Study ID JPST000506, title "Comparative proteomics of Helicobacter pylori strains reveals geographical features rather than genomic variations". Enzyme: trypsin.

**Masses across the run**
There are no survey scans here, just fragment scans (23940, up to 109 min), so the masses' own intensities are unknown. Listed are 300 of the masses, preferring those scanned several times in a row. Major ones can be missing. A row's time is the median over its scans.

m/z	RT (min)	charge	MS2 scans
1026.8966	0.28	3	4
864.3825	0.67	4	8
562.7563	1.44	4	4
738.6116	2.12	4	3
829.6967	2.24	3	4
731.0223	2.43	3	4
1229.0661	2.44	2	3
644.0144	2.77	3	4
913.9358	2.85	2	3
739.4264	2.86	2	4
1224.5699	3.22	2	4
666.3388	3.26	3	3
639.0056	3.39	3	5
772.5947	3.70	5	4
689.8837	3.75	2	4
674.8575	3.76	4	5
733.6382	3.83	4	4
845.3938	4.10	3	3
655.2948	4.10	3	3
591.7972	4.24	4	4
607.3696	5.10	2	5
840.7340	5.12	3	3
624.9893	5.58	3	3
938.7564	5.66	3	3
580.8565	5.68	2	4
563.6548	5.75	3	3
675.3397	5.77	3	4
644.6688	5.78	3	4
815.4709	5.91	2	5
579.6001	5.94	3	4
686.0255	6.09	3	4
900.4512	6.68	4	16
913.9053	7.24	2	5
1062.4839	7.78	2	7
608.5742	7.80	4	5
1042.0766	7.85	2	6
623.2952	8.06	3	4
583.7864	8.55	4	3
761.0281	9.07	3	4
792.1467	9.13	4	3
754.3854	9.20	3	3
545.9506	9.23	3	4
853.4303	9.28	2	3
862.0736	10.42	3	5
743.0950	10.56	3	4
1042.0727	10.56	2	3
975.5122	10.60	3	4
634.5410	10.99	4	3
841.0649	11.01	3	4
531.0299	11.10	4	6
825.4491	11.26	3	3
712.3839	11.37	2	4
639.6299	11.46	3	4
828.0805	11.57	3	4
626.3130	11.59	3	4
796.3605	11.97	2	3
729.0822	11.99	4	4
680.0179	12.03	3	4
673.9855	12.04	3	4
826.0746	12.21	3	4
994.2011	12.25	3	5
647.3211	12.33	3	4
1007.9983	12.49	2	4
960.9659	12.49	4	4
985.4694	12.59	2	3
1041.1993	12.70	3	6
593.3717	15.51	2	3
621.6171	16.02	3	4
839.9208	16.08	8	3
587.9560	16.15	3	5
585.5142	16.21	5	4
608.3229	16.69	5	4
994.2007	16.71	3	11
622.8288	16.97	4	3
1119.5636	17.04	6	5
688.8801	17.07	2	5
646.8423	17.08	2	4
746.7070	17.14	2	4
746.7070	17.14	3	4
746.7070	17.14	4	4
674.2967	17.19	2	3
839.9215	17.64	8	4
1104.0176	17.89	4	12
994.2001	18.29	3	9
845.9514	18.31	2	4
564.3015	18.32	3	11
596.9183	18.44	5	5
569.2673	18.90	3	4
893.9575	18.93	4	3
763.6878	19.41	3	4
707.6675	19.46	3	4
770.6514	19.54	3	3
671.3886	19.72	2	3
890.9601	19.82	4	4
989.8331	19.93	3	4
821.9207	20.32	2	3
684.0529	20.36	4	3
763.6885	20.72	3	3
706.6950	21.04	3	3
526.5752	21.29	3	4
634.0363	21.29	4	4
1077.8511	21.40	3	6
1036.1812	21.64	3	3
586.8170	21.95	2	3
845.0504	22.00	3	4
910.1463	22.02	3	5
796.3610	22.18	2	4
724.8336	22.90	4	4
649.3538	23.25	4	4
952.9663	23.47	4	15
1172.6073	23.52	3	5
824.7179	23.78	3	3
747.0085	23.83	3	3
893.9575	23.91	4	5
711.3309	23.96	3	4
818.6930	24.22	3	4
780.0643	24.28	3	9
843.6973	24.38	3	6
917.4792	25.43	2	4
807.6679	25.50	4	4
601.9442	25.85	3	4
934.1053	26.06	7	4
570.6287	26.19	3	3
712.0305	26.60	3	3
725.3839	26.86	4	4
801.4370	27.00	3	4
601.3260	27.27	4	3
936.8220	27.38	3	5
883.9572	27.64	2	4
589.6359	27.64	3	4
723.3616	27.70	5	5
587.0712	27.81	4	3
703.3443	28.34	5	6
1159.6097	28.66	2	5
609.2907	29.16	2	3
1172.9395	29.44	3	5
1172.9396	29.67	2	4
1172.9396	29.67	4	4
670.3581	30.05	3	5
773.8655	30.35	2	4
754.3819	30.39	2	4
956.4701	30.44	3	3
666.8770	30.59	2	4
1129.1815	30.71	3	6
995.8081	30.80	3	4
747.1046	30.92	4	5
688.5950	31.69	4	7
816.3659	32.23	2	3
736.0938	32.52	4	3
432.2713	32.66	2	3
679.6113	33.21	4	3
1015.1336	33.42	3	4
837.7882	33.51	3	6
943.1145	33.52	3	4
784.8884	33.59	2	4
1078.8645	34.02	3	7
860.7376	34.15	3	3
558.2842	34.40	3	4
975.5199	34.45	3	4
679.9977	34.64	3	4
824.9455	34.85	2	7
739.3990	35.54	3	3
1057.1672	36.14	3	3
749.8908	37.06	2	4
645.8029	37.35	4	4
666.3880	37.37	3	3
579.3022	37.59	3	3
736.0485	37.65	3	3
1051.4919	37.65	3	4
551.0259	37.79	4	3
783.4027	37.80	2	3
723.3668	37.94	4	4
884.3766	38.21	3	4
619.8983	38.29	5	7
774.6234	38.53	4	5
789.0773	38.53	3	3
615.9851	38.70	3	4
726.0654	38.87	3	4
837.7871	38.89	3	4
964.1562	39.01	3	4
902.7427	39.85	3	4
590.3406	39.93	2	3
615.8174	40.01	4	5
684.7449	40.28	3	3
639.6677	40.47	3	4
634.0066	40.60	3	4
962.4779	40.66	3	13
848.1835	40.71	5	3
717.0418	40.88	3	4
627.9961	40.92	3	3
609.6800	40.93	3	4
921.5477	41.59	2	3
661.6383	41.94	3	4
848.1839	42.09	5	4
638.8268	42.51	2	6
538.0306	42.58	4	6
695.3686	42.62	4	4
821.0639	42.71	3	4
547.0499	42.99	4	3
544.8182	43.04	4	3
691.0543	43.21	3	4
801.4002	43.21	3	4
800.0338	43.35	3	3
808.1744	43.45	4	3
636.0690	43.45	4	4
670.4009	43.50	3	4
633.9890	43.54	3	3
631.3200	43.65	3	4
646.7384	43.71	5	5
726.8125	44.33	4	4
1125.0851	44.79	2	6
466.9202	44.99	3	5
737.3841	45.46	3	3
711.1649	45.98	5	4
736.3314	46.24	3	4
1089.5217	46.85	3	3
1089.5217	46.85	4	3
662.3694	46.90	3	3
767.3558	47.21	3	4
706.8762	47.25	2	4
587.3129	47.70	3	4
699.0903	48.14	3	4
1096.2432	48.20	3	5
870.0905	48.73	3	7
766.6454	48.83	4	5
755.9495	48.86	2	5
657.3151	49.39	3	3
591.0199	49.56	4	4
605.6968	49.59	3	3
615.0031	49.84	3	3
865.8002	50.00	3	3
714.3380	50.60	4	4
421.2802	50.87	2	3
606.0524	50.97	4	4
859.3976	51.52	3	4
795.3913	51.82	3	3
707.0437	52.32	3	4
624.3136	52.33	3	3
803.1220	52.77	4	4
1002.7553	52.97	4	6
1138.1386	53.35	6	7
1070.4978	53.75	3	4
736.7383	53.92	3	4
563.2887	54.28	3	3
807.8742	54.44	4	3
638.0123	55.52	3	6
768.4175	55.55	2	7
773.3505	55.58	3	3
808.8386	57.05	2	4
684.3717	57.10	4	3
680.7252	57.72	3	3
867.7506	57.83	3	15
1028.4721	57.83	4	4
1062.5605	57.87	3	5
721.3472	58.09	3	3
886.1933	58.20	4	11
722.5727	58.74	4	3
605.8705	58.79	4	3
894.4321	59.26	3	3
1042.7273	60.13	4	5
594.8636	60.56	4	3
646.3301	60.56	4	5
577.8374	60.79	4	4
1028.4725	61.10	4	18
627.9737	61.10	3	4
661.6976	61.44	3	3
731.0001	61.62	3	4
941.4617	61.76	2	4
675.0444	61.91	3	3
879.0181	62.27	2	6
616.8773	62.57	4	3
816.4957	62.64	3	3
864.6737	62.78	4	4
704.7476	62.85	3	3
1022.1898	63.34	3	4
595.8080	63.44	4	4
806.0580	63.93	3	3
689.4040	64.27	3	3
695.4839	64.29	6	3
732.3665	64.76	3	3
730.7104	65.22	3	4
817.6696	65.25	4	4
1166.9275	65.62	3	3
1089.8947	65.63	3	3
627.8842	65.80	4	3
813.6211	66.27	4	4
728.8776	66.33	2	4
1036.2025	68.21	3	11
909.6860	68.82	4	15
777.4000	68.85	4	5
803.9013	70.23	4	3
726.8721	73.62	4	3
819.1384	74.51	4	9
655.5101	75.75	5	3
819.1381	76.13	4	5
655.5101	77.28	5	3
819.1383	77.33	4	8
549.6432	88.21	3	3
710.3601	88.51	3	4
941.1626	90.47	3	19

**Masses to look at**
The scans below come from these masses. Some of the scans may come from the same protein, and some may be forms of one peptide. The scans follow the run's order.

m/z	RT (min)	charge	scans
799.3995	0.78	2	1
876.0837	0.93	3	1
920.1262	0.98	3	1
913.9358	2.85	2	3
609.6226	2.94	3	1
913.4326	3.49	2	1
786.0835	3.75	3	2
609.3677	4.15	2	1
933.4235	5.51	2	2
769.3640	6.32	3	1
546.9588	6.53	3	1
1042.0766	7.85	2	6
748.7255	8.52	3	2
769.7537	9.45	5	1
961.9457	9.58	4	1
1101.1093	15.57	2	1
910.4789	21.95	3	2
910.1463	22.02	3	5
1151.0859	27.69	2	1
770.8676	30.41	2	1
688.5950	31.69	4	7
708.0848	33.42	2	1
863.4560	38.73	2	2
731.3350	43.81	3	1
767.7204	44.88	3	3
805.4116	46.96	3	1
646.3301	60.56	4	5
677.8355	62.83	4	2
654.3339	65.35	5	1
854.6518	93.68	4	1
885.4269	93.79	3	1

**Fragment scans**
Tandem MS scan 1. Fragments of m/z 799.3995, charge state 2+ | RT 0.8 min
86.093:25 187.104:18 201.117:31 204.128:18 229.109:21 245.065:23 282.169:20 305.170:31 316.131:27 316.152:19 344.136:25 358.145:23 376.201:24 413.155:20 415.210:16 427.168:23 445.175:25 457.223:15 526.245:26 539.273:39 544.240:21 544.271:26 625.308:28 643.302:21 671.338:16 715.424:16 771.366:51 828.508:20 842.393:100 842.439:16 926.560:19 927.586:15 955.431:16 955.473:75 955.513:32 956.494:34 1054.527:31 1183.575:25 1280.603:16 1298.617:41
What it could be:
1. VSLDEVIATMYATGK, probability 0.90
Source protein: L-serine dehydratase (sdaA, P56072)
Explained peaks:
| m/z | ion |
|---|---|
| 842.393 | y8 |
| 955.473 | y9 |
| 771.366 | y7 |
| 1298.617 | y12 |
| 539.273 | y5 |
| 1054.527 | y10 |
| 625.308 | b6-H2O |
| 526.245 | b5-H2O |
| 544.271 | b5 |
| 1183.575 | y11 |
| 86.093 | imm L/I |
| 204.128 | y2 |
| 187.104 | b2 |
| 415.210 | b4 |
| 1280.603 | y12-H2O |
| 457.223 | int LDEV |

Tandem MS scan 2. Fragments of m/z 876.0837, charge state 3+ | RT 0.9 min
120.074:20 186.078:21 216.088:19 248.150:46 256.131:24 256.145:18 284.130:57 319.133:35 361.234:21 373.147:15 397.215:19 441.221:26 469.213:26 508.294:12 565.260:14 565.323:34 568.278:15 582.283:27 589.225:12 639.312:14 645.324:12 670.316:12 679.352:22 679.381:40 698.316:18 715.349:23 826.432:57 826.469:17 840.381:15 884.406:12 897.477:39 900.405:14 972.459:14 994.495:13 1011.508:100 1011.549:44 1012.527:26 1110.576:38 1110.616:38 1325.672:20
What it could be:
1. ANPWLGNFAAGNSSQVNAFNGFITK at M+1, probability 0.55
2. ANPWLGN(deam)FAAGNSSQVNAFNGFITK, probability 0.25
3. ANPWLGNFAAGN(deam)SSQVNAFNGFITK, probability 0.05
Source protein: Adhesin (alpB, A0PAR3)
Explained peaks for the first candidate:
| m/z | ion |
|---|---|
| 1011.508 | y9 |
| 826.432 | y7 |
| 897.477 | y8 |
| 1110.576 | y10 |
| 319.133 | int GNF |
| 565.323 | y5 |
| 582.283 | b5 |
| 469.213 | b4 |
| 441.221 | a4 |
| 715.349 | int PWLGNF |
| 361.234 | y3 |
| 1325.672 | y12 |
| 397.215 | int PWL |
| 568.278 | int PWLGN |
| 565.260 | b5-NH3 |
| 639.312 | b6 |
| 900.405 | b8 |
| 994.495 | y9-NH3 |

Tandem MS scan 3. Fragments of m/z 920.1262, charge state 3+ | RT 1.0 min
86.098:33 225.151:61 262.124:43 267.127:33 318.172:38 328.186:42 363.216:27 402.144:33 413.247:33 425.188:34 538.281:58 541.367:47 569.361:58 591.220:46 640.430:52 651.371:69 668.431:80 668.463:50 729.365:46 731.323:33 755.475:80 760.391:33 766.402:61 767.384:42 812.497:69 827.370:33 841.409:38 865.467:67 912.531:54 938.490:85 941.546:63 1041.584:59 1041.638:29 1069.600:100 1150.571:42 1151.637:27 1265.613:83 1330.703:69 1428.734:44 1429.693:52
What it could be:
1. RILSVVSGQEFNYDGDIVDLLYDK, probability 0.90
Source protein: Plasminogen-binding protein PgbB (pgbB, O25534)
Explained peaks:
| m/z | ion |
|---|---|
| 1069.600 | b10 |
| 1265.613 | y11 |
| 755.475 | b7 |
| 651.371 | y5 |
| 812.497 | b8 |
| 1330.703 | b12 |
| 865.467 | y7 |
| 766.402 | y6 |
| 538.281 | y4 |
| 328.186 | int DIV |
| 86.098 | imm L/I |

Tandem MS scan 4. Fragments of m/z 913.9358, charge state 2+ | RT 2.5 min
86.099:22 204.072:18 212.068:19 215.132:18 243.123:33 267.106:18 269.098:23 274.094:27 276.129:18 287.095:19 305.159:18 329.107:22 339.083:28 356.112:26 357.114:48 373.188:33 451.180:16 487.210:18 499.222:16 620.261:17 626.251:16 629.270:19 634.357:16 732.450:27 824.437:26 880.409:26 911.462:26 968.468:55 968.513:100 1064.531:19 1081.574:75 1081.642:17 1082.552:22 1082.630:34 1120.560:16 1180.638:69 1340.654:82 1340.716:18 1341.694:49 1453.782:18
What it could be:
1. DNGSIC(cam)VIGSFQNIFR, probability 0.99
Source protein: Methyltransferase (C2842_07020, A0AAC8N2X1)
Explained peaks:
| m/z | ion |
|---|---|
| 1340.654 | y11 |
| 1081.574 | y9 |
| 1180.638 | y10 |
| 968.468 | y8 |
| 373.188 | int IC(cam)V |
| 911.462 | y7 |
| 356.112 | b4-H2O |
| 824.437 | y6 |
| 212.068 | b2-H2O |
| 1064.531 | y9-NH3 |
| 287.095 | b3 |
| 487.210 | b5 |
| 305.159 | y2-NH3 |
| 1453.782 | y12 |

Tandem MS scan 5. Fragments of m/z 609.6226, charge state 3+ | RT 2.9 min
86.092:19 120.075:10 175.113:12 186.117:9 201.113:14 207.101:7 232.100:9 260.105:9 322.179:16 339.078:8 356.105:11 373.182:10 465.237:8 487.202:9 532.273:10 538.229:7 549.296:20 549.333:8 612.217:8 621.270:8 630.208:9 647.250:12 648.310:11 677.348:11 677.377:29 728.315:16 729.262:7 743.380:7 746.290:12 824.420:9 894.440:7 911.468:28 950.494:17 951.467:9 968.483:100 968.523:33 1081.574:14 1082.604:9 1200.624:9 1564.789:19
Same neutral mass as scan 4, at another charge and at about the same time. The peaks in common include that scan's y7, y8 and y9.
What it could be:
1. DNGSIC(cam)VIGSFQNIFR, probability 0.90
Source protein: Methyltransferase (C2842_07020, A0AAC8N2X1)
Explained peaks:
| m/z | ion |
|---|---|
| 968.483 | y8 |
| 677.377 | y5 |
| 911.468 | y7 |
| 950.494 | y8-H2O |
| 728.315 | b7-H2O |
| 1081.574 | y9 |
| 647.250 | b6 |
| 260.105 | int C(cam)V |
| 951.467 | y8-NH3 |
| 630.208 | b6-NH3 |
| 894.440 | y7-NH3 |

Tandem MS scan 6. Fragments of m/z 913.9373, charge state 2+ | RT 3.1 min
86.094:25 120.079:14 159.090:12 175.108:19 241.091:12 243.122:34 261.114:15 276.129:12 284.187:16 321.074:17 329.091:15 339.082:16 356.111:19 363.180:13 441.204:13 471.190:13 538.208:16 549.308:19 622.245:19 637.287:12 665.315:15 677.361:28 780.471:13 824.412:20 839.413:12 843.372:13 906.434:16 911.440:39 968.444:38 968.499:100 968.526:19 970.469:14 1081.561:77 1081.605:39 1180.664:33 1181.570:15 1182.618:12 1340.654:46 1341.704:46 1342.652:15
The same neutral mass as scan 5, at another charge and at about the same time. The peaks in common include scan 5's y5, y8 and y9.
What it could be:
1. DNGSIC(cam)VIGSFQNIFR, probability 0.90
Source protein: Methyltransferase (C2842_07020, A0AAC8N2X1)
Explained peaks:
| m/z | ion |
|---|---|
| 968.499 | y8 |
| 1081.561 | y9 |
| 1340.654 | y11 |
| 677.361 | y5 |
| 86.094 | imm L/I |
| 356.111 | b4-H2O |
| 549.308 | y4 |
| 120.079 | imm F |

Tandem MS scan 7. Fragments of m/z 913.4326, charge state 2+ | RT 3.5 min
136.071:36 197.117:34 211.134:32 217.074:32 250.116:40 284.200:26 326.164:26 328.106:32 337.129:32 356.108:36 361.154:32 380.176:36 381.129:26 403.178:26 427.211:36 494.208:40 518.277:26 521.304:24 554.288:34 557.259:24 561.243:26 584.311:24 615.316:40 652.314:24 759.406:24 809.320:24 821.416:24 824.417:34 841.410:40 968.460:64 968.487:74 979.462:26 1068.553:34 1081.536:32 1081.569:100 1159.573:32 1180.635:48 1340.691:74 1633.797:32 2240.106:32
What it could be:
1. NNGSIC(cam)VIGSFQNIFR, probability 0.90
Source protein: a variant or close relative of Methyltransferase (C2842_07020, A0AAC8N2X1)
Explained peaks:
| m/z | ion |
|---|---|
| 1081.569 | y9 |
| 968.487 | y8 |
| 1340.691 | y11 |
| 1180.635 | y10 |
| 361.154 | int SIC(cam) |
| 1633.797 | b15-H2O |

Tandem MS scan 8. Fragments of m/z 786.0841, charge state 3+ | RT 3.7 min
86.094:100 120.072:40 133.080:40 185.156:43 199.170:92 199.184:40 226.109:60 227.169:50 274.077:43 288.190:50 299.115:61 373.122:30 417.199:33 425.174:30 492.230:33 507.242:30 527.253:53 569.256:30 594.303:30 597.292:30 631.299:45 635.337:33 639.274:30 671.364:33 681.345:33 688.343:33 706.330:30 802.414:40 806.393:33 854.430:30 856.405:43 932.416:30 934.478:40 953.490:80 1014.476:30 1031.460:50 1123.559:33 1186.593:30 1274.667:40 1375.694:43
What it could be:
1. LLIDQGIEVTALHFNIGFGGNK, probability 0.60
Source protein: a variant or close relative of tRNA (5-methylaminomethyl-2-thiouridylate)-methyltransferase (A0A6F8EMU0), if the peptide is right
Explained peaks:
| m/z | ion |
|---|---|
| 86.094 | imm L/I |
| 953.490 | y9 |
| 1375.694 | y13 |
| 199.184 | a2 |
| 802.414 | y15++ |
| 1274.667 | y12 |
| 1186.593 | y11-NH3 |

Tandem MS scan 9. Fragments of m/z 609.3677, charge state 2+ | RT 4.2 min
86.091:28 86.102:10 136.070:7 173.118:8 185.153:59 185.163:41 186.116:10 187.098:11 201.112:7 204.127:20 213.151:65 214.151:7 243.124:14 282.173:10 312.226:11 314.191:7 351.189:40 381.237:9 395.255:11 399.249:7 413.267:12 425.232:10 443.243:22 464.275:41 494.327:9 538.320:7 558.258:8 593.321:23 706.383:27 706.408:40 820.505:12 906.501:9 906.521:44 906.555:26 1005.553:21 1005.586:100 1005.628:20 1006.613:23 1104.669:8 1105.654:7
What it could be:
1. IVVSILE(cam)IFK, probability 0.40
2. IVVSILEIFK(cam), probability 0.20
Positional isomers that this scan does not fully resolve.
Source protein: Small ribosomal subunit protein uS8 (rpsH, P66621), if the peptide is right
Explained peaks for the first candidate:
| m/z | ion |
|---|---|
| 1005.586 | y8 |
| 906.521 | y7 |
| 185.163 | a2 |
| 706.408 | y5 |
| 906.555 | b8-H2O |
| 593.321 | y4 |
| 312.226 | b3 |
| 494.327 | b5-H2O |
| 1104.669 | y9 |

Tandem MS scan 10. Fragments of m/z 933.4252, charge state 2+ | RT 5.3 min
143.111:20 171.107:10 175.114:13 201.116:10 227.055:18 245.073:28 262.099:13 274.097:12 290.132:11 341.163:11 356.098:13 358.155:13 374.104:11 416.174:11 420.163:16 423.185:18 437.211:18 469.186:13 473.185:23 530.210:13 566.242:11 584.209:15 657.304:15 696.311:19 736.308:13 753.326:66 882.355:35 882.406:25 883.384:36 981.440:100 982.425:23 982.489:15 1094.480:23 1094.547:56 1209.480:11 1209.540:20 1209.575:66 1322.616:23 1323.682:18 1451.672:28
What it could be:
1. DEIGDLANEFDNC(cam)ILK, probability 0.40
Source protein: Sensor histidine kinase ArsS (arsS, O24972), if the peptide is right
Explained peaks:
| m/z | ion |
|---|---|
| 1451.672 | y12 |
| 245.073 | b2 |
| 696.311 | b7-H2O |
| 530.210 | b5 |
| 358.155 | b3 |

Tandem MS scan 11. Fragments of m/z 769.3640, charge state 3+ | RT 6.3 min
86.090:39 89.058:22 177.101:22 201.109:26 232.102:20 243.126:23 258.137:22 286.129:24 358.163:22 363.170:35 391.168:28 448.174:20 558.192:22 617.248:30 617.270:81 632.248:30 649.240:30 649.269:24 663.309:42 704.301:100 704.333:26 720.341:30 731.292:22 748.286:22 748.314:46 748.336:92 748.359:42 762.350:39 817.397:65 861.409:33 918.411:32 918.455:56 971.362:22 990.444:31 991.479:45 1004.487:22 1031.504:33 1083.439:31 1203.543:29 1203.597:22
What it could be:
1. (cam)-FWGSNVIEIGDLTISPDEEK, probability 0.40
Source protein: Chemotaxis protein CheY (AA973_01960, A0A1A9HAR0), if the peptide is right
Explained peaks:
| m/z | ion |
|---|---|
| 704.301 | y6 |
| 748.336 | b6 |
| 617.270 | y5 |
| 817.397 | y7 |
| 918.455 | y8 |
| 861.409 | b7 |
| 1031.504 | y9 |
| 990.444 | b8 |
| 720.341 | a6 |
| 632.248 | b5-NH3 |
| 391.168 | b2 |
| 649.269 | b5 |
| 1203.597 | y11 |
| 177.101 | a1 |

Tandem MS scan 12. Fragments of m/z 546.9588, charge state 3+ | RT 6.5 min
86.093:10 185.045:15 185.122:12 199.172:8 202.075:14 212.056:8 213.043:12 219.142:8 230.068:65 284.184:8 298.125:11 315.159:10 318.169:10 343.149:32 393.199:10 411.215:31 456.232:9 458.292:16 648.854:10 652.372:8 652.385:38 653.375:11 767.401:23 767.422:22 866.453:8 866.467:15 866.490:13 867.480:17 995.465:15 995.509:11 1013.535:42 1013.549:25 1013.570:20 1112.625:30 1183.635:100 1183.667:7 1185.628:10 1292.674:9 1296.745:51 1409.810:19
What it could be:
1. DNLIAVFVDH(cam)GLLR, probability 0.70
Source protein: GMP synthase [glutamine-hydrolyzing] (guaA, A0ABD7CDR7), if the peptide is right
Explained peaks:
| m/z | ion |
|---|---|
| 1296.745 | y11 |
| 652.385 | y5 |
| 1112.625 | y9 |
| 1013.549 | y8 |
| 767.422 | y6 |
| 1409.810 | y12 |
| 866.490 | y7 |
| 1183.667 | y10 |

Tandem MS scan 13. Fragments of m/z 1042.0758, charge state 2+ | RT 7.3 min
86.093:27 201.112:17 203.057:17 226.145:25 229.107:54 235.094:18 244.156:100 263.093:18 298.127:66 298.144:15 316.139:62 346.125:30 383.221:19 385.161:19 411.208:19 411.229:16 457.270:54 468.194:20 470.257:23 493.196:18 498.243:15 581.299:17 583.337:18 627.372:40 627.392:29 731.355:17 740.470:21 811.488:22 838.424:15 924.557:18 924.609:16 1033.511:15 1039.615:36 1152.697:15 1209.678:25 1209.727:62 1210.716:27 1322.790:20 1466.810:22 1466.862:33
What it could be:
1. IDSISTGSLGLDLALGIGGVPK, probability 0.90
Source protein: Protein RecA (recA, P42445)
Explained peaks:
| m/z | ion |
|---|---|
| 1209.727 | y13 |
| 457.270 | y5 |
| 1039.615 | y11 |
| 1466.862 | y16 |
| 627.392 | y7 |
| 811.488 | y9 |
| 740.470 | y8 |
| 1322.790 | y14 |
| 411.229 | b4-H2O |
| 1152.697 | y12 |
| 298.144 | b3-H2O |

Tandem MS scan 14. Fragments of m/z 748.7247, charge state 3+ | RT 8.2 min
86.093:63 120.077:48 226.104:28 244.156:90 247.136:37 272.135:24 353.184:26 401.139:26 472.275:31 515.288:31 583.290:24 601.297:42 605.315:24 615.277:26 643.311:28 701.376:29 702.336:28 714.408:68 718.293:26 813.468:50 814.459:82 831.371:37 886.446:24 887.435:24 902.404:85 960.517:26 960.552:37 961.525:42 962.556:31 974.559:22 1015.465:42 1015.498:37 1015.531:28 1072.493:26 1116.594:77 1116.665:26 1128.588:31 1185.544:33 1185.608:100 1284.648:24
What it could be:
1. AISEKEDELLGVFVLEDLPK, probability 0.90
Source protein: Copper-transporting ATPase (copA, O08462)
Explained peaks:
| m/z | ion |
|---|---|
| 1185.608 | b11 |
| 902.404 | b8 |
| 714.408 | y6 |
| 86.093 | imm L/I |
| 813.468 | y7 |
| 960.552 | y8 |
| 1015.498 | b9 |
| 472.275 | y4 |
| 1128.588 | b10 |
| 1284.648 | b12 |

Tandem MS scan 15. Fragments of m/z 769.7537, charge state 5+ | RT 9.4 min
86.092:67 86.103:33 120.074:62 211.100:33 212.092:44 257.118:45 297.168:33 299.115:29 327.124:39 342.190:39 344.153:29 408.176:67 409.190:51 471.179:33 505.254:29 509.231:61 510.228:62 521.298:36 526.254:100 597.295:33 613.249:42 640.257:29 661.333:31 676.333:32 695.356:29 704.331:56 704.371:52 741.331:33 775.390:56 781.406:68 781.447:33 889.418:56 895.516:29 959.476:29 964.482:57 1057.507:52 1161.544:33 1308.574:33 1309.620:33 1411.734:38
What it could be:
1. (pyro)-QASITM(ox)GPSGNSGAAAAFLDAALAQHVFNSANAGNDLSAK, probability 0.60
Source protein: a variant or close relative of Adhesin (alpB, A0PAR3), if the peptide is right
Explained peaks:
| m/z | ion |
|---|---|
| 964.482 | y19++ |
| 775.390 | y8 |
| 1057.507 | y21++ |
| 1161.544 | y12 |

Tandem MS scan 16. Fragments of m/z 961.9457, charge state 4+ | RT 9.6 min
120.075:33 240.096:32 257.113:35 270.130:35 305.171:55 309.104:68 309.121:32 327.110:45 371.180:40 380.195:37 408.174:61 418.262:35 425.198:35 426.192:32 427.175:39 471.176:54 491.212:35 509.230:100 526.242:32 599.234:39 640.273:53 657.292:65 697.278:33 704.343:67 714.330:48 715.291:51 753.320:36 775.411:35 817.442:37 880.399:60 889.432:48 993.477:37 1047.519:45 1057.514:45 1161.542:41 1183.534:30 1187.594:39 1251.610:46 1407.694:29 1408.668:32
What it could be:
1. (pyro)-QASITM(ox)GPSGNSGAAAAFLDAALAQHVFNSANAGNDLSAK, probability 0.60
Source protein: a variant or close relative of Adhesin (alpB, A0PAR3), if the peptide is right
Explained peaks:
| m/z | ion |
|---|---|
| 704.343 | y14++ |
| 889.432 | y9 |
| 1057.514 | y21++ |
| 1047.519 | y11 |
| 1161.542 | y12 |
| 1187.594 | y23++ |
| 418.262 | y4 |
| 1407.694 | y14 |

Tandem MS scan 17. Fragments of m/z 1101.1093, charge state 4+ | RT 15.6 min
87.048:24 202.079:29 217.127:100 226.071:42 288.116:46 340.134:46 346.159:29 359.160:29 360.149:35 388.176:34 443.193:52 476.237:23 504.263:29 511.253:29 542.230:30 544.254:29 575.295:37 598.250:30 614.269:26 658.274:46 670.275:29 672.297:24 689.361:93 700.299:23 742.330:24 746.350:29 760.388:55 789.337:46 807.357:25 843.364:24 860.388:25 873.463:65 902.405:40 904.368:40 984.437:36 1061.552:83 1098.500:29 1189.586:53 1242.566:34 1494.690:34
What it could be: no reliable match

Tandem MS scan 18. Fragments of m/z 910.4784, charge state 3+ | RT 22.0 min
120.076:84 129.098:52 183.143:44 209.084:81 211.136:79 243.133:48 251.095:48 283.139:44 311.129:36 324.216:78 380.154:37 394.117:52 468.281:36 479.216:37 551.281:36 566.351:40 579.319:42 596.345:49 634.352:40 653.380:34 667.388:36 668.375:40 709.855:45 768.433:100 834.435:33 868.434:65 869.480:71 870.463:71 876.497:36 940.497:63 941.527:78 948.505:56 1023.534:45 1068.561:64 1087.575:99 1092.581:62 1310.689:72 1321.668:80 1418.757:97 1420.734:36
What it could be:
1. NKPLIFYFSISPSFFATTAQHLAK at M+1, probability 0.85
Source protein: a variant or close relative of Glucose-6-phosphate 1-dehydrogenase (zwf, Q9ZKB2)
Explained peaks:
| m/z | ion |
|---|---|
| 768.433 | y7 |
| 1087.575 | y10 |
| 1418.757 | y13 |
| 1321.668 | y12 |
| 1310.689 | b11 |
| 869.480 | y8 |
| 1092.581 | b9-H2O |
| 596.345 | y5 |
| 579.319 | y5-NH3 |
| 634.352 | int PLIFY |
| 876.497 | b7 |
| 667.388 | y6 |

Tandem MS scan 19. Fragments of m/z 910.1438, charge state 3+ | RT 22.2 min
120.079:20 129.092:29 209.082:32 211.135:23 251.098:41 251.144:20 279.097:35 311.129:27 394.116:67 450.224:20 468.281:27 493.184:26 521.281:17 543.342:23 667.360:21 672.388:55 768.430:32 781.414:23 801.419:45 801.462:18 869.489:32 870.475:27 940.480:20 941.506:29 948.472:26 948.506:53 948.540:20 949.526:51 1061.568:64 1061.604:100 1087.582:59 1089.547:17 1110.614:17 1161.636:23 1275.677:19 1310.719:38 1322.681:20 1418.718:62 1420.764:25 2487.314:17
What it could be:
1. NKPLIFYFSISPSFFATTAQHLAK, probability 0.60
Source protein: a variant or close relative of Glucose-6-phosphate 1-dehydrogenase (zwf, Q9ZKB2), if the peptide is right
Explained peaks:
| m/z | ion |
|---|---|
| 1418.718 | y13 |
| 1087.582 | y10 |
| 801.419 | y15-NH3++ |
| 1310.719 | b11 |
| 869.489 | y8 |
| 768.430 | y7 |
| 120.079 | imm F |
| 1110.614 | b9 |

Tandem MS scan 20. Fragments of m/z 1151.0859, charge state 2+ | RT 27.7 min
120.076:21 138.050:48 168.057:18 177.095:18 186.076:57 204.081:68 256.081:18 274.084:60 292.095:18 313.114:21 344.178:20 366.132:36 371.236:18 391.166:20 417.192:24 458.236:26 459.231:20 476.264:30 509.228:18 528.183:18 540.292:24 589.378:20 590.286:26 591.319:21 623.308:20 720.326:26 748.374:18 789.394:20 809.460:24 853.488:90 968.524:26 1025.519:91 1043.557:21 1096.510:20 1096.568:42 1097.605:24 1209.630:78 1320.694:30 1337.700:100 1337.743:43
What it could be:
1. SLNAGFFGGIQLAGDTYISTLR, probability 0.90
Source protein: Adhesin (alpB, A0PAR3)
Explained peaks:
| m/z | ion |
|---|---|
| 1337.700 | y12 |
| 1025.519 | y9 |
| 853.488 | y7 |
| 1209.630 | y11 |
| 1096.568 | y10 |
| 1320.694 | y12-NH3 |
| 590.286 | b6 |
| 720.326 | b7-NH3 |
| 589.378 | y5 |
| 371.236 | y3-H2O |

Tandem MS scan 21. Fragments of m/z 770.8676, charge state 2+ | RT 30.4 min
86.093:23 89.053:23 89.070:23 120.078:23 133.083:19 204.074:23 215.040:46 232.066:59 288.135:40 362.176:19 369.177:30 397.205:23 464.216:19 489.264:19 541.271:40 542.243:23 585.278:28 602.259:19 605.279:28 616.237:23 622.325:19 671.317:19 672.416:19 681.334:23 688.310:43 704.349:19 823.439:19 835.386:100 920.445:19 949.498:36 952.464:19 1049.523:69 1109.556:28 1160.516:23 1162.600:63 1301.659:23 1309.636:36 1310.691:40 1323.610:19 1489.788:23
What it could be:
1. AC(cam)FLTLFFSGYSK, probability 0.90
Source protein: Phosphatidylglycerophosphatase A (DB721_03055, A0A7Z6SS65)
Explained peaks:
| m/z | ion |
|---|---|
| 835.386 | y7 |
| 1049.523 | y9 |
| 1162.600 | y10 |
| 541.271 | y5 |
| 120.078 | imm F |
| 397.205 | y3 |

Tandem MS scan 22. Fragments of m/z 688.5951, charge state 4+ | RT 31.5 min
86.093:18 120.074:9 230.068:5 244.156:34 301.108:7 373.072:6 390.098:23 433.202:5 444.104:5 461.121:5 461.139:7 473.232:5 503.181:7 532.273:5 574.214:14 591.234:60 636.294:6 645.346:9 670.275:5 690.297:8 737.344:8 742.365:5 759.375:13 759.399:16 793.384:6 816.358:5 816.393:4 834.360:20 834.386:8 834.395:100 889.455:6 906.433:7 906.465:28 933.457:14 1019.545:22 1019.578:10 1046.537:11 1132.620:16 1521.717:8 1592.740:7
What it could be:
1. LPATYVNFLLC(cam)NDALIVPTYNDPK, probability 0.90
Source protein: Agmatine/peptidylarginine deiminase (HG562_00245, A0AAE7P5M7)
Explained peaks:
| m/z | ion |
|---|---|
| 834.395 | y7 |
| 591.234 | int PTYND |
| 906.465 | b8 |
| 1019.545 | b9 |
| 86.093 | imm L/I |
| 1132.620 | b10 |
| 759.399 | b7 |
| 933.457 | y8 |
| 1046.537 | y9 |
| 645.346 | b6 |
| 1521.717 | b13 |
| 737.344 | y6 |
| 461.139 | int C(cam)NDA |
| 1592.740 | b14 |
| 889.455 | b8-NH3 |
| 636.294 | y5 |
| 532.273 | int PATYV |
| 742.365 | b7-NH3 |
| 473.232 | y4 |
| 433.202 | int PATY |
| 816.393 | y7-H2O |

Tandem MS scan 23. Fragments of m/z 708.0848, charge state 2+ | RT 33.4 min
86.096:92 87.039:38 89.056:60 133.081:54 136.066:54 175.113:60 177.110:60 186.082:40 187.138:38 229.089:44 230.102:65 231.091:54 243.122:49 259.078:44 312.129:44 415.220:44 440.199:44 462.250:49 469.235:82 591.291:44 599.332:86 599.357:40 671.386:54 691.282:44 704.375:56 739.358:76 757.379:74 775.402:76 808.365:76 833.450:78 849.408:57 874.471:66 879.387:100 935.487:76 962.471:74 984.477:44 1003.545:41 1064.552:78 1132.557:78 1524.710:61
What it could be: no peptide assigned

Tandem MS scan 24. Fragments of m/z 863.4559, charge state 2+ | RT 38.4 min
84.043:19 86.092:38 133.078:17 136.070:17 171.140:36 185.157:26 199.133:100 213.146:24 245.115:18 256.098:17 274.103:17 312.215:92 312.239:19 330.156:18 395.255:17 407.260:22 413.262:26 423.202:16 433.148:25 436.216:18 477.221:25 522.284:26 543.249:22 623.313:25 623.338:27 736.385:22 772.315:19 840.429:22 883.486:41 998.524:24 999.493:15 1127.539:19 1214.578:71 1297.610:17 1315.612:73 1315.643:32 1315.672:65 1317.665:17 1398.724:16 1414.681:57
What it could be:
1. VVLVTSEDFLTDFLK, probability 0.99
Source protein: Chromosomal replication initiator protein DnaA (dnaA, O26057)
Explained peaks:
| m/z | ion |
|---|---|
| 1214.578 | y10 |
| 1414.681 | y12 |
| 883.486 | y7 |
| 1315.643 | y11 |
| 623.338 | y5 |
| 522.284 | y4 |
| 998.524 | y8 |
| 407.260 | y3 |
| 1127.539 | y9 |
| 84.043 | imm E-H2O |
| 1297.610 | y11-H2O |

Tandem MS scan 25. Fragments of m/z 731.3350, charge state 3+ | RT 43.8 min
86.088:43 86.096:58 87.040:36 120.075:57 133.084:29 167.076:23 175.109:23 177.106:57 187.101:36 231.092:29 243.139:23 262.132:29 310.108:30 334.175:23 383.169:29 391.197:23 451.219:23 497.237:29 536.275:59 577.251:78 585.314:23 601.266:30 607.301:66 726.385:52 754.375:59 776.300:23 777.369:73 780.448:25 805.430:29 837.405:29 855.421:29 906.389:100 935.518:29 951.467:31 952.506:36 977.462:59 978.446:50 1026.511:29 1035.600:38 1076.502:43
What it could be:
1. H(cam)DLIAFTTC(cam)VAESLGEESR, probability 0.20
2. (cam)-HDLIAFTTC(cam)VAESLGEESR, probability 0.15
Positional isomers that this scan does not fully resolve.
Source protein: Adenylosuccinate lyase (purB, Q9ZKA2), if the peptide is right
Explained peaks for the first candidate:
| m/z | ion |
|---|---|
| 906.389 | y8 |
| 577.251 | y5 |
| 777.369 | y7 |
| 607.301 | b5 |
| 536.275 | b4 |
| 754.375 | b6 |
| 977.462 | y9 |
| 86.096 | imm L/I |
| 726.385 | a6 |
| 1076.502 | y10 |
| 310.108 | b2 |
| 837.405 | b7-H2O |
| 855.421 | b7 |
| 391.197 | y3 |

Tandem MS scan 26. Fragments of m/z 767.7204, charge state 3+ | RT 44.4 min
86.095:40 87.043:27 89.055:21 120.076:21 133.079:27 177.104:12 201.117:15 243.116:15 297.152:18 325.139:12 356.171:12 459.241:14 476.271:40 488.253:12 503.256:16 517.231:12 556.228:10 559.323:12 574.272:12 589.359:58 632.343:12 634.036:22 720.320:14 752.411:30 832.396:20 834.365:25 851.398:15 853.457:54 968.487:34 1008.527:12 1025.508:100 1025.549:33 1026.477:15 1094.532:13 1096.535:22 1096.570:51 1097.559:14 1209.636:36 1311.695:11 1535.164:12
The same neutral mass as scan 20, at another charge, but 17 min later. Recurring here: scan 20's y9, y10 and y11.
What it could be:
1. SLNAGFFGGIQLAGDTYISTLR, probability 0.90
Source protein: Adhesin (alpB, A0PAR3)
Explained peaks:
| m/z | ion |
|---|---|
| 1025.508 | y9 |
| 589.359 | y5 |
| 853.457 | y7 |
| 1096.570 | y10 |
| 476.271 | y4 |
| 86.095 | imm L/I |
| 1209.636 | y11 |
| 968.487 | y8 |
| 752.411 | y6 |
| 834.365 | b9-NH3 |
| 297.152 | b3-H2O |
| 851.398 | b9 |
| 201.117 | b2 |
| 720.320 | b7-NH3 |

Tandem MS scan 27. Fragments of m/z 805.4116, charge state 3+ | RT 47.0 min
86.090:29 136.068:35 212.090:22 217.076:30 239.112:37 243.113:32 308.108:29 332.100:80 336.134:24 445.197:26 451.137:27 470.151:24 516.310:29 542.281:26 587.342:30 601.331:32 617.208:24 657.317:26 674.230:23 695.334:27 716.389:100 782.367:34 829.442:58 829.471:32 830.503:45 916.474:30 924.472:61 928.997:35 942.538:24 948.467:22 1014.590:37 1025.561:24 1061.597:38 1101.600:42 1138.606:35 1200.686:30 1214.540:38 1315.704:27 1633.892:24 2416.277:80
What it could be:
1. SEDIIHSFGIDVSK(cam)IEAVIER, probability 0.90
Source protein: a variant or close relative of Neuraminyllactose-binding hemagglutinin (HPATCC43504_01196, A0AAD1G3T1)
Explained peaks:
| m/z | ion |
|---|---|
| 716.389 | y6 |
| 1101.600 | y9 |
| 1214.540 | b11 |
| 1014.590 | y8 |
| 928.997 | y16++ |
| 782.367 | b7 |
| 829.471 | y7 |
| 587.342 | y5 |
| 1200.686 | y10 |
| 217.076 | b2 |
| 516.310 | y4 |
| 1315.704 | y11 |
| 695.334 | b6 |
| 445.197 | b4 |
| 657.317 | b12++ |

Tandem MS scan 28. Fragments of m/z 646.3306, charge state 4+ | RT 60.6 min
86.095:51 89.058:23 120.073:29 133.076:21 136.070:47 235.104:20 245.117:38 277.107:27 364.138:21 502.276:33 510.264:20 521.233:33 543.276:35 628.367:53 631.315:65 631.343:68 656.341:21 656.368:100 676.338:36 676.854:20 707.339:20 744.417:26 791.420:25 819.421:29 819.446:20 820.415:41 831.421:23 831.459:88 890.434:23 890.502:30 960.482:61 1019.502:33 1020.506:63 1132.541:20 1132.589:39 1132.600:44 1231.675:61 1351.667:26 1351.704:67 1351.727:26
What it could be:
1. LRESGIYAEIVPFFESIENIQK, probability 0.90
Source protein: GMP synthase [glutamine-hydrolyzing] (guaA, A0ABD7CDR7)
Explained peaks:
| m/z | ion |
|---|---|
| 656.368 | b6 |
| 831.459 | y7 |
| 631.343 | y5 |
| 1351.704 | y11 |
| 960.482 | y8 |
| 1231.675 | b11 |
| 86.095 | imm L/I |
| 1132.600 | b10 |
| 676.338 | y11++ |
| 1019.502 | b9 |
| 744.417 | y6 |
| 656.341 | b12-NH3++ |
| 510.264 | b9++ |
| 819.446 | b7 |

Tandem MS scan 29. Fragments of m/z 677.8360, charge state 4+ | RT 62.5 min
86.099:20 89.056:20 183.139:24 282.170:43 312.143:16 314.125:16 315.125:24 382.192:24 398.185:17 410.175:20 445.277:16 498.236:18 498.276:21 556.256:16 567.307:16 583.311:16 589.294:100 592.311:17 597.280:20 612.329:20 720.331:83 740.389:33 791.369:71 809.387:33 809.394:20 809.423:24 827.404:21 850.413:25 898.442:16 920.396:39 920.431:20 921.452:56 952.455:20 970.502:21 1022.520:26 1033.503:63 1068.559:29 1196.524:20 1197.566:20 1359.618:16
What it could be:
1. QNAIALESAAVPLAYYLEAMGQQTR, probability 0.90
Source protein: Outer membrane protein (AM496_02780, A0ABD4B6N4)
Explained peaks:
| m/z | ion |
|---|---|
| 589.294 | y5 |
| 720.331 | y6 |
| 791.369 | y7 |
| 1033.503 | y9 |
| 740.389 | b7 |
| 1068.559 | b11 |
| 809.423 | b8-H2O |
| 498.276 | b5 |
| 827.404 | b8 |
| 86.099 | imm L/I |
| 920.431 | y8 |
| 952.455 | b10-NH3 |
| 1359.618 | y11 |
| 898.442 | b9 |

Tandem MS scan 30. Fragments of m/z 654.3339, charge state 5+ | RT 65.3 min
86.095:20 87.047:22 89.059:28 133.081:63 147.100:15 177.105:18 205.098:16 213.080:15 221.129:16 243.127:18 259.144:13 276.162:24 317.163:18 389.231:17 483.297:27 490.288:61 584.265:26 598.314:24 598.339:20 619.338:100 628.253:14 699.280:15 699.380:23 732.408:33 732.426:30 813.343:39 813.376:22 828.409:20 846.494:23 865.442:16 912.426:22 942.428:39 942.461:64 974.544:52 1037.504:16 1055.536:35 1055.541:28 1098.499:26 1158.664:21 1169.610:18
What it could be:
1. (cam)-RLGVDTENLLVSQPDTGEQALEILETITR, probability 0.35
Source protein: Protein RecA (recA, P42445), if the peptide is right
Explained peaks:
| m/z | ion |
|---|---|
| 619.338 | y5 |
| 942.461 | b8 |
| 490.288 | y4 |
| 974.544 | y8 |
| 1055.536 | b19++ |
| 732.426 | y6 |
| 1055.541 | b9 |
| 483.297 | b4 |
| 276.162 | y2 |
| 699.380 | b6 |
| 1158.664 | y10 |
| 86.095 | imm L/I |
| 598.339 | b5 |
| 828.409 | b7 |
| 628.253 | int PDTGEQ |
| 259.144 | y2-NH3 |

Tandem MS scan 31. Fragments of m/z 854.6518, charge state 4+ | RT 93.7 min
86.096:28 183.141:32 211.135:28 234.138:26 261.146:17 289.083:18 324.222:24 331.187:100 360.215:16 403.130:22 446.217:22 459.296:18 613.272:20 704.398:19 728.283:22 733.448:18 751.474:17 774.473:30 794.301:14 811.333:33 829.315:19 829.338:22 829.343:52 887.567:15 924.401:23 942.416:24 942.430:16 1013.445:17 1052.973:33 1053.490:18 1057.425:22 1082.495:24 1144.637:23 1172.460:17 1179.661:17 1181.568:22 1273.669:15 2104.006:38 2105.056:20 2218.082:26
What it could be:
1. C(cam)QNPIDTLASVLPLISGVHLDDGDEYFDPSK, probability 0.60
Source protein: a variant or close relative of Succinyl-diaminopimelate desuccinylase (dapE, A0AAE7PE17), if the peptide is right
Explained peaks:
| m/z | ion |
|---|---|
| 829.343 | b7 |
| 2104.006 | y19 |
| 811.333 | b7-H2O |
| 86.096 | imm L/I |
| 1082.495 | b10-H2O |
| 924.401 | b8-H2O |
| 1057.425 | y9 |
| 446.217 | y4 |
| 1181.568 | b11-H2O |
| 728.283 | b6 |
| 403.130 | b3 |
| 613.272 | b5 |
| 1013.445 | b9 |
| 1172.460 | y10 |
| 942.430 | b8 |

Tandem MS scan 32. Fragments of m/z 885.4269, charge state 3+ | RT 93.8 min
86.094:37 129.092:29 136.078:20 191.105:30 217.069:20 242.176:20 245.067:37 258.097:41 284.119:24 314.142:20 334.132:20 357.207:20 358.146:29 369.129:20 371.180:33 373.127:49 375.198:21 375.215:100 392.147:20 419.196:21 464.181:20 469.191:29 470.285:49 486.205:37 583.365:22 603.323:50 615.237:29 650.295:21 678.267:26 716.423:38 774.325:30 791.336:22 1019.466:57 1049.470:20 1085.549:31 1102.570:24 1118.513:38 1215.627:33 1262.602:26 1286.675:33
What it could be:
1. AFDEQSLLDVSYALEQELDLKLD, probability 0.90
Source protein: Glutamyl-tRNA(Gln) amidotransferase subunit A (gatA, P56114)
Explained peaks:
| m/z | ion |
|---|---|
| 375.215 | y3 |
| 1019.466 | b9 |
| 603.323 | y5 |
| 470.285 | y4-H2O |
| 716.423 | y6 |
| 1118.513 | b10 |
| 86.094 | imm L/I |
| 1286.675 | y11 |
| 1215.627 | y10 |
| 1085.549 | y9-NH3 |
| 774.325 | b7-NH3 |
| 678.267 | b6 |
| 1102.570 | y9 |
| 357.207 | y3-H2O |
| 136.078 | imm Y |
| 334.132 | b3 |

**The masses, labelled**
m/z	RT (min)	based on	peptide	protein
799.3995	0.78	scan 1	VSLDEVIATMYATGK	sdaA
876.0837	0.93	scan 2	ANPWLGNFAAGNSSQVNAFNGFITK at M+1 (modification uncertain)	alpB
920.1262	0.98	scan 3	RILSVVSGQEFNYDGDIVDLLYDK	pgbB
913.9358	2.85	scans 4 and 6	DNGSIC(cam)VIGSFQNIFR	Methyltransferase (A0AAC8N2X1)
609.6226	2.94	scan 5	DNGSIC(cam)VIGSFQNIFR	Methyltransferase (A0AAC8N2X1)
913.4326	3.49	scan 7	NNGSIC(cam)VIGSFQNIFR	a variant or close relative of Methyltransferase (A0AAC8N2X1)
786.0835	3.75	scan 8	LLIDQGIEVTALHFNIGFGGNK (uncertain)	a variant or close relative of tRNA (5-methylaminomethyl-2-thiouridylate)-methyltransferase (A0A6F8EMU0), if the peptide is right
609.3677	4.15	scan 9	IVVSILE(cam)IFK (only a guess)	rpsH, if the peptide is right
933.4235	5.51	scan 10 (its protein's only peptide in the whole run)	DEIGDLANEFDNC(cam)ILK (only a guess)	arsS, if the peptide is right (rests on one peptide)
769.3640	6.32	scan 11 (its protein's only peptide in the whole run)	(cam)-FWGSNVIEIGDLTISPDEEK (only a guess)	Chemotaxis protein CheY (A0A1A9HAR0), if the peptide is right (rests on one peptide)
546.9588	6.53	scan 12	DNLIAVFVDH(cam)GLLR (uncertain)	guaA, if the peptide is right
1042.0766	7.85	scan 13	IDSISTGSLGLDLALGIGGVPK	recA
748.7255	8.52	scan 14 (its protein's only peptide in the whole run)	AISEKEDELLGVFVLEDLPK	copA (rests on one peptide)
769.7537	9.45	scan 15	(pyro)-QASITM(ox)GPSGNSGAAAAFLDAALAQHVFNSANAGNDLSAK (uncertain)	a variant or close relative of alpB, if the peptide is right
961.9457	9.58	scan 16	(pyro)-QASITM(ox)GPSGNSGAAAAFLDAALAQHVFNSANAGNDLSAK (uncertain)	a variant or close relative of alpB, if the peptide is right
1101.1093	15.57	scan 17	unassigned	-
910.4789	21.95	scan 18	NKPLIFYFSISPSFFATTAQHLAK at M+1	a variant or close relative of zwf
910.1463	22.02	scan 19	NKPLIFYFSISPSFFATTAQHLAK (uncertain)	a variant or close relative of zwf, if the peptide is right
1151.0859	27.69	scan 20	SLNAGFFGGIQLAGDTYISTLR	alpB
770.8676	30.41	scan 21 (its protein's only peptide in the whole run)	AC(cam)FLTLFFSGYSK	Phosphatidylglycerophosphatase A (A0A7Z6SS65) (rests on one peptide)
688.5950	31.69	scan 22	LPATYVNFLLC(cam)NDALIVPTYNDPK	Agmatine/peptidylarginine deiminase (A0AAE7P5M7)
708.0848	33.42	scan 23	unassigned	-
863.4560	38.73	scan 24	VVLVTSEDFLTDFLK	dnaA
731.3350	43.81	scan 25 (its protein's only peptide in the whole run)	H(cam)DLIAFTTC(cam)VAESLGEESR (only a guess)	purB, if the peptide is right (rests on one peptide)
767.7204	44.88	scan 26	SLNAGFFGGIQLAGDTYISTLR	alpB
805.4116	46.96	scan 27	SEDIIHSFGIDVSK(cam)IEAVIER	a variant or close relative of Neuraminyllactose-binding hemagglutinin (A0AAD1G3T1)
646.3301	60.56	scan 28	LRESGIYAEIVPFFESIENIQK	guaA
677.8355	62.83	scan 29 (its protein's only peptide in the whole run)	QNAIALESAAVPLAYYLEAMGQQTR	Outer membrane protein (A0ABD4B6N4) (rests on one peptide)
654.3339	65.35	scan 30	(cam)-RLGVDTENLLVSQPDTGEQALEILETITR (only a guess)	recA, if the peptide is right
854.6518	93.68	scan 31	C(cam)QNPIDTLASVLPLISGVHLDDGDEYFDPSK (uncertain)	a variant or close relative of dapE, if the peptide is right
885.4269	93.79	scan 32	AFDEQSLLDVSYALEQELDLKLD	gatA

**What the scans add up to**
- Scans 2, 20 and 26: 2 peptides of Adhesin (alpB, A0PAR3). These scans cover residues 344-368 and 429-450 of its 528 residues. Scans 15 and 16 may belong here too.
- Scans 4, 5, 6 and 7: 2 peptides of Methyltransferase (C2842_07020, A0AAC8N2X1) or of its close relatives.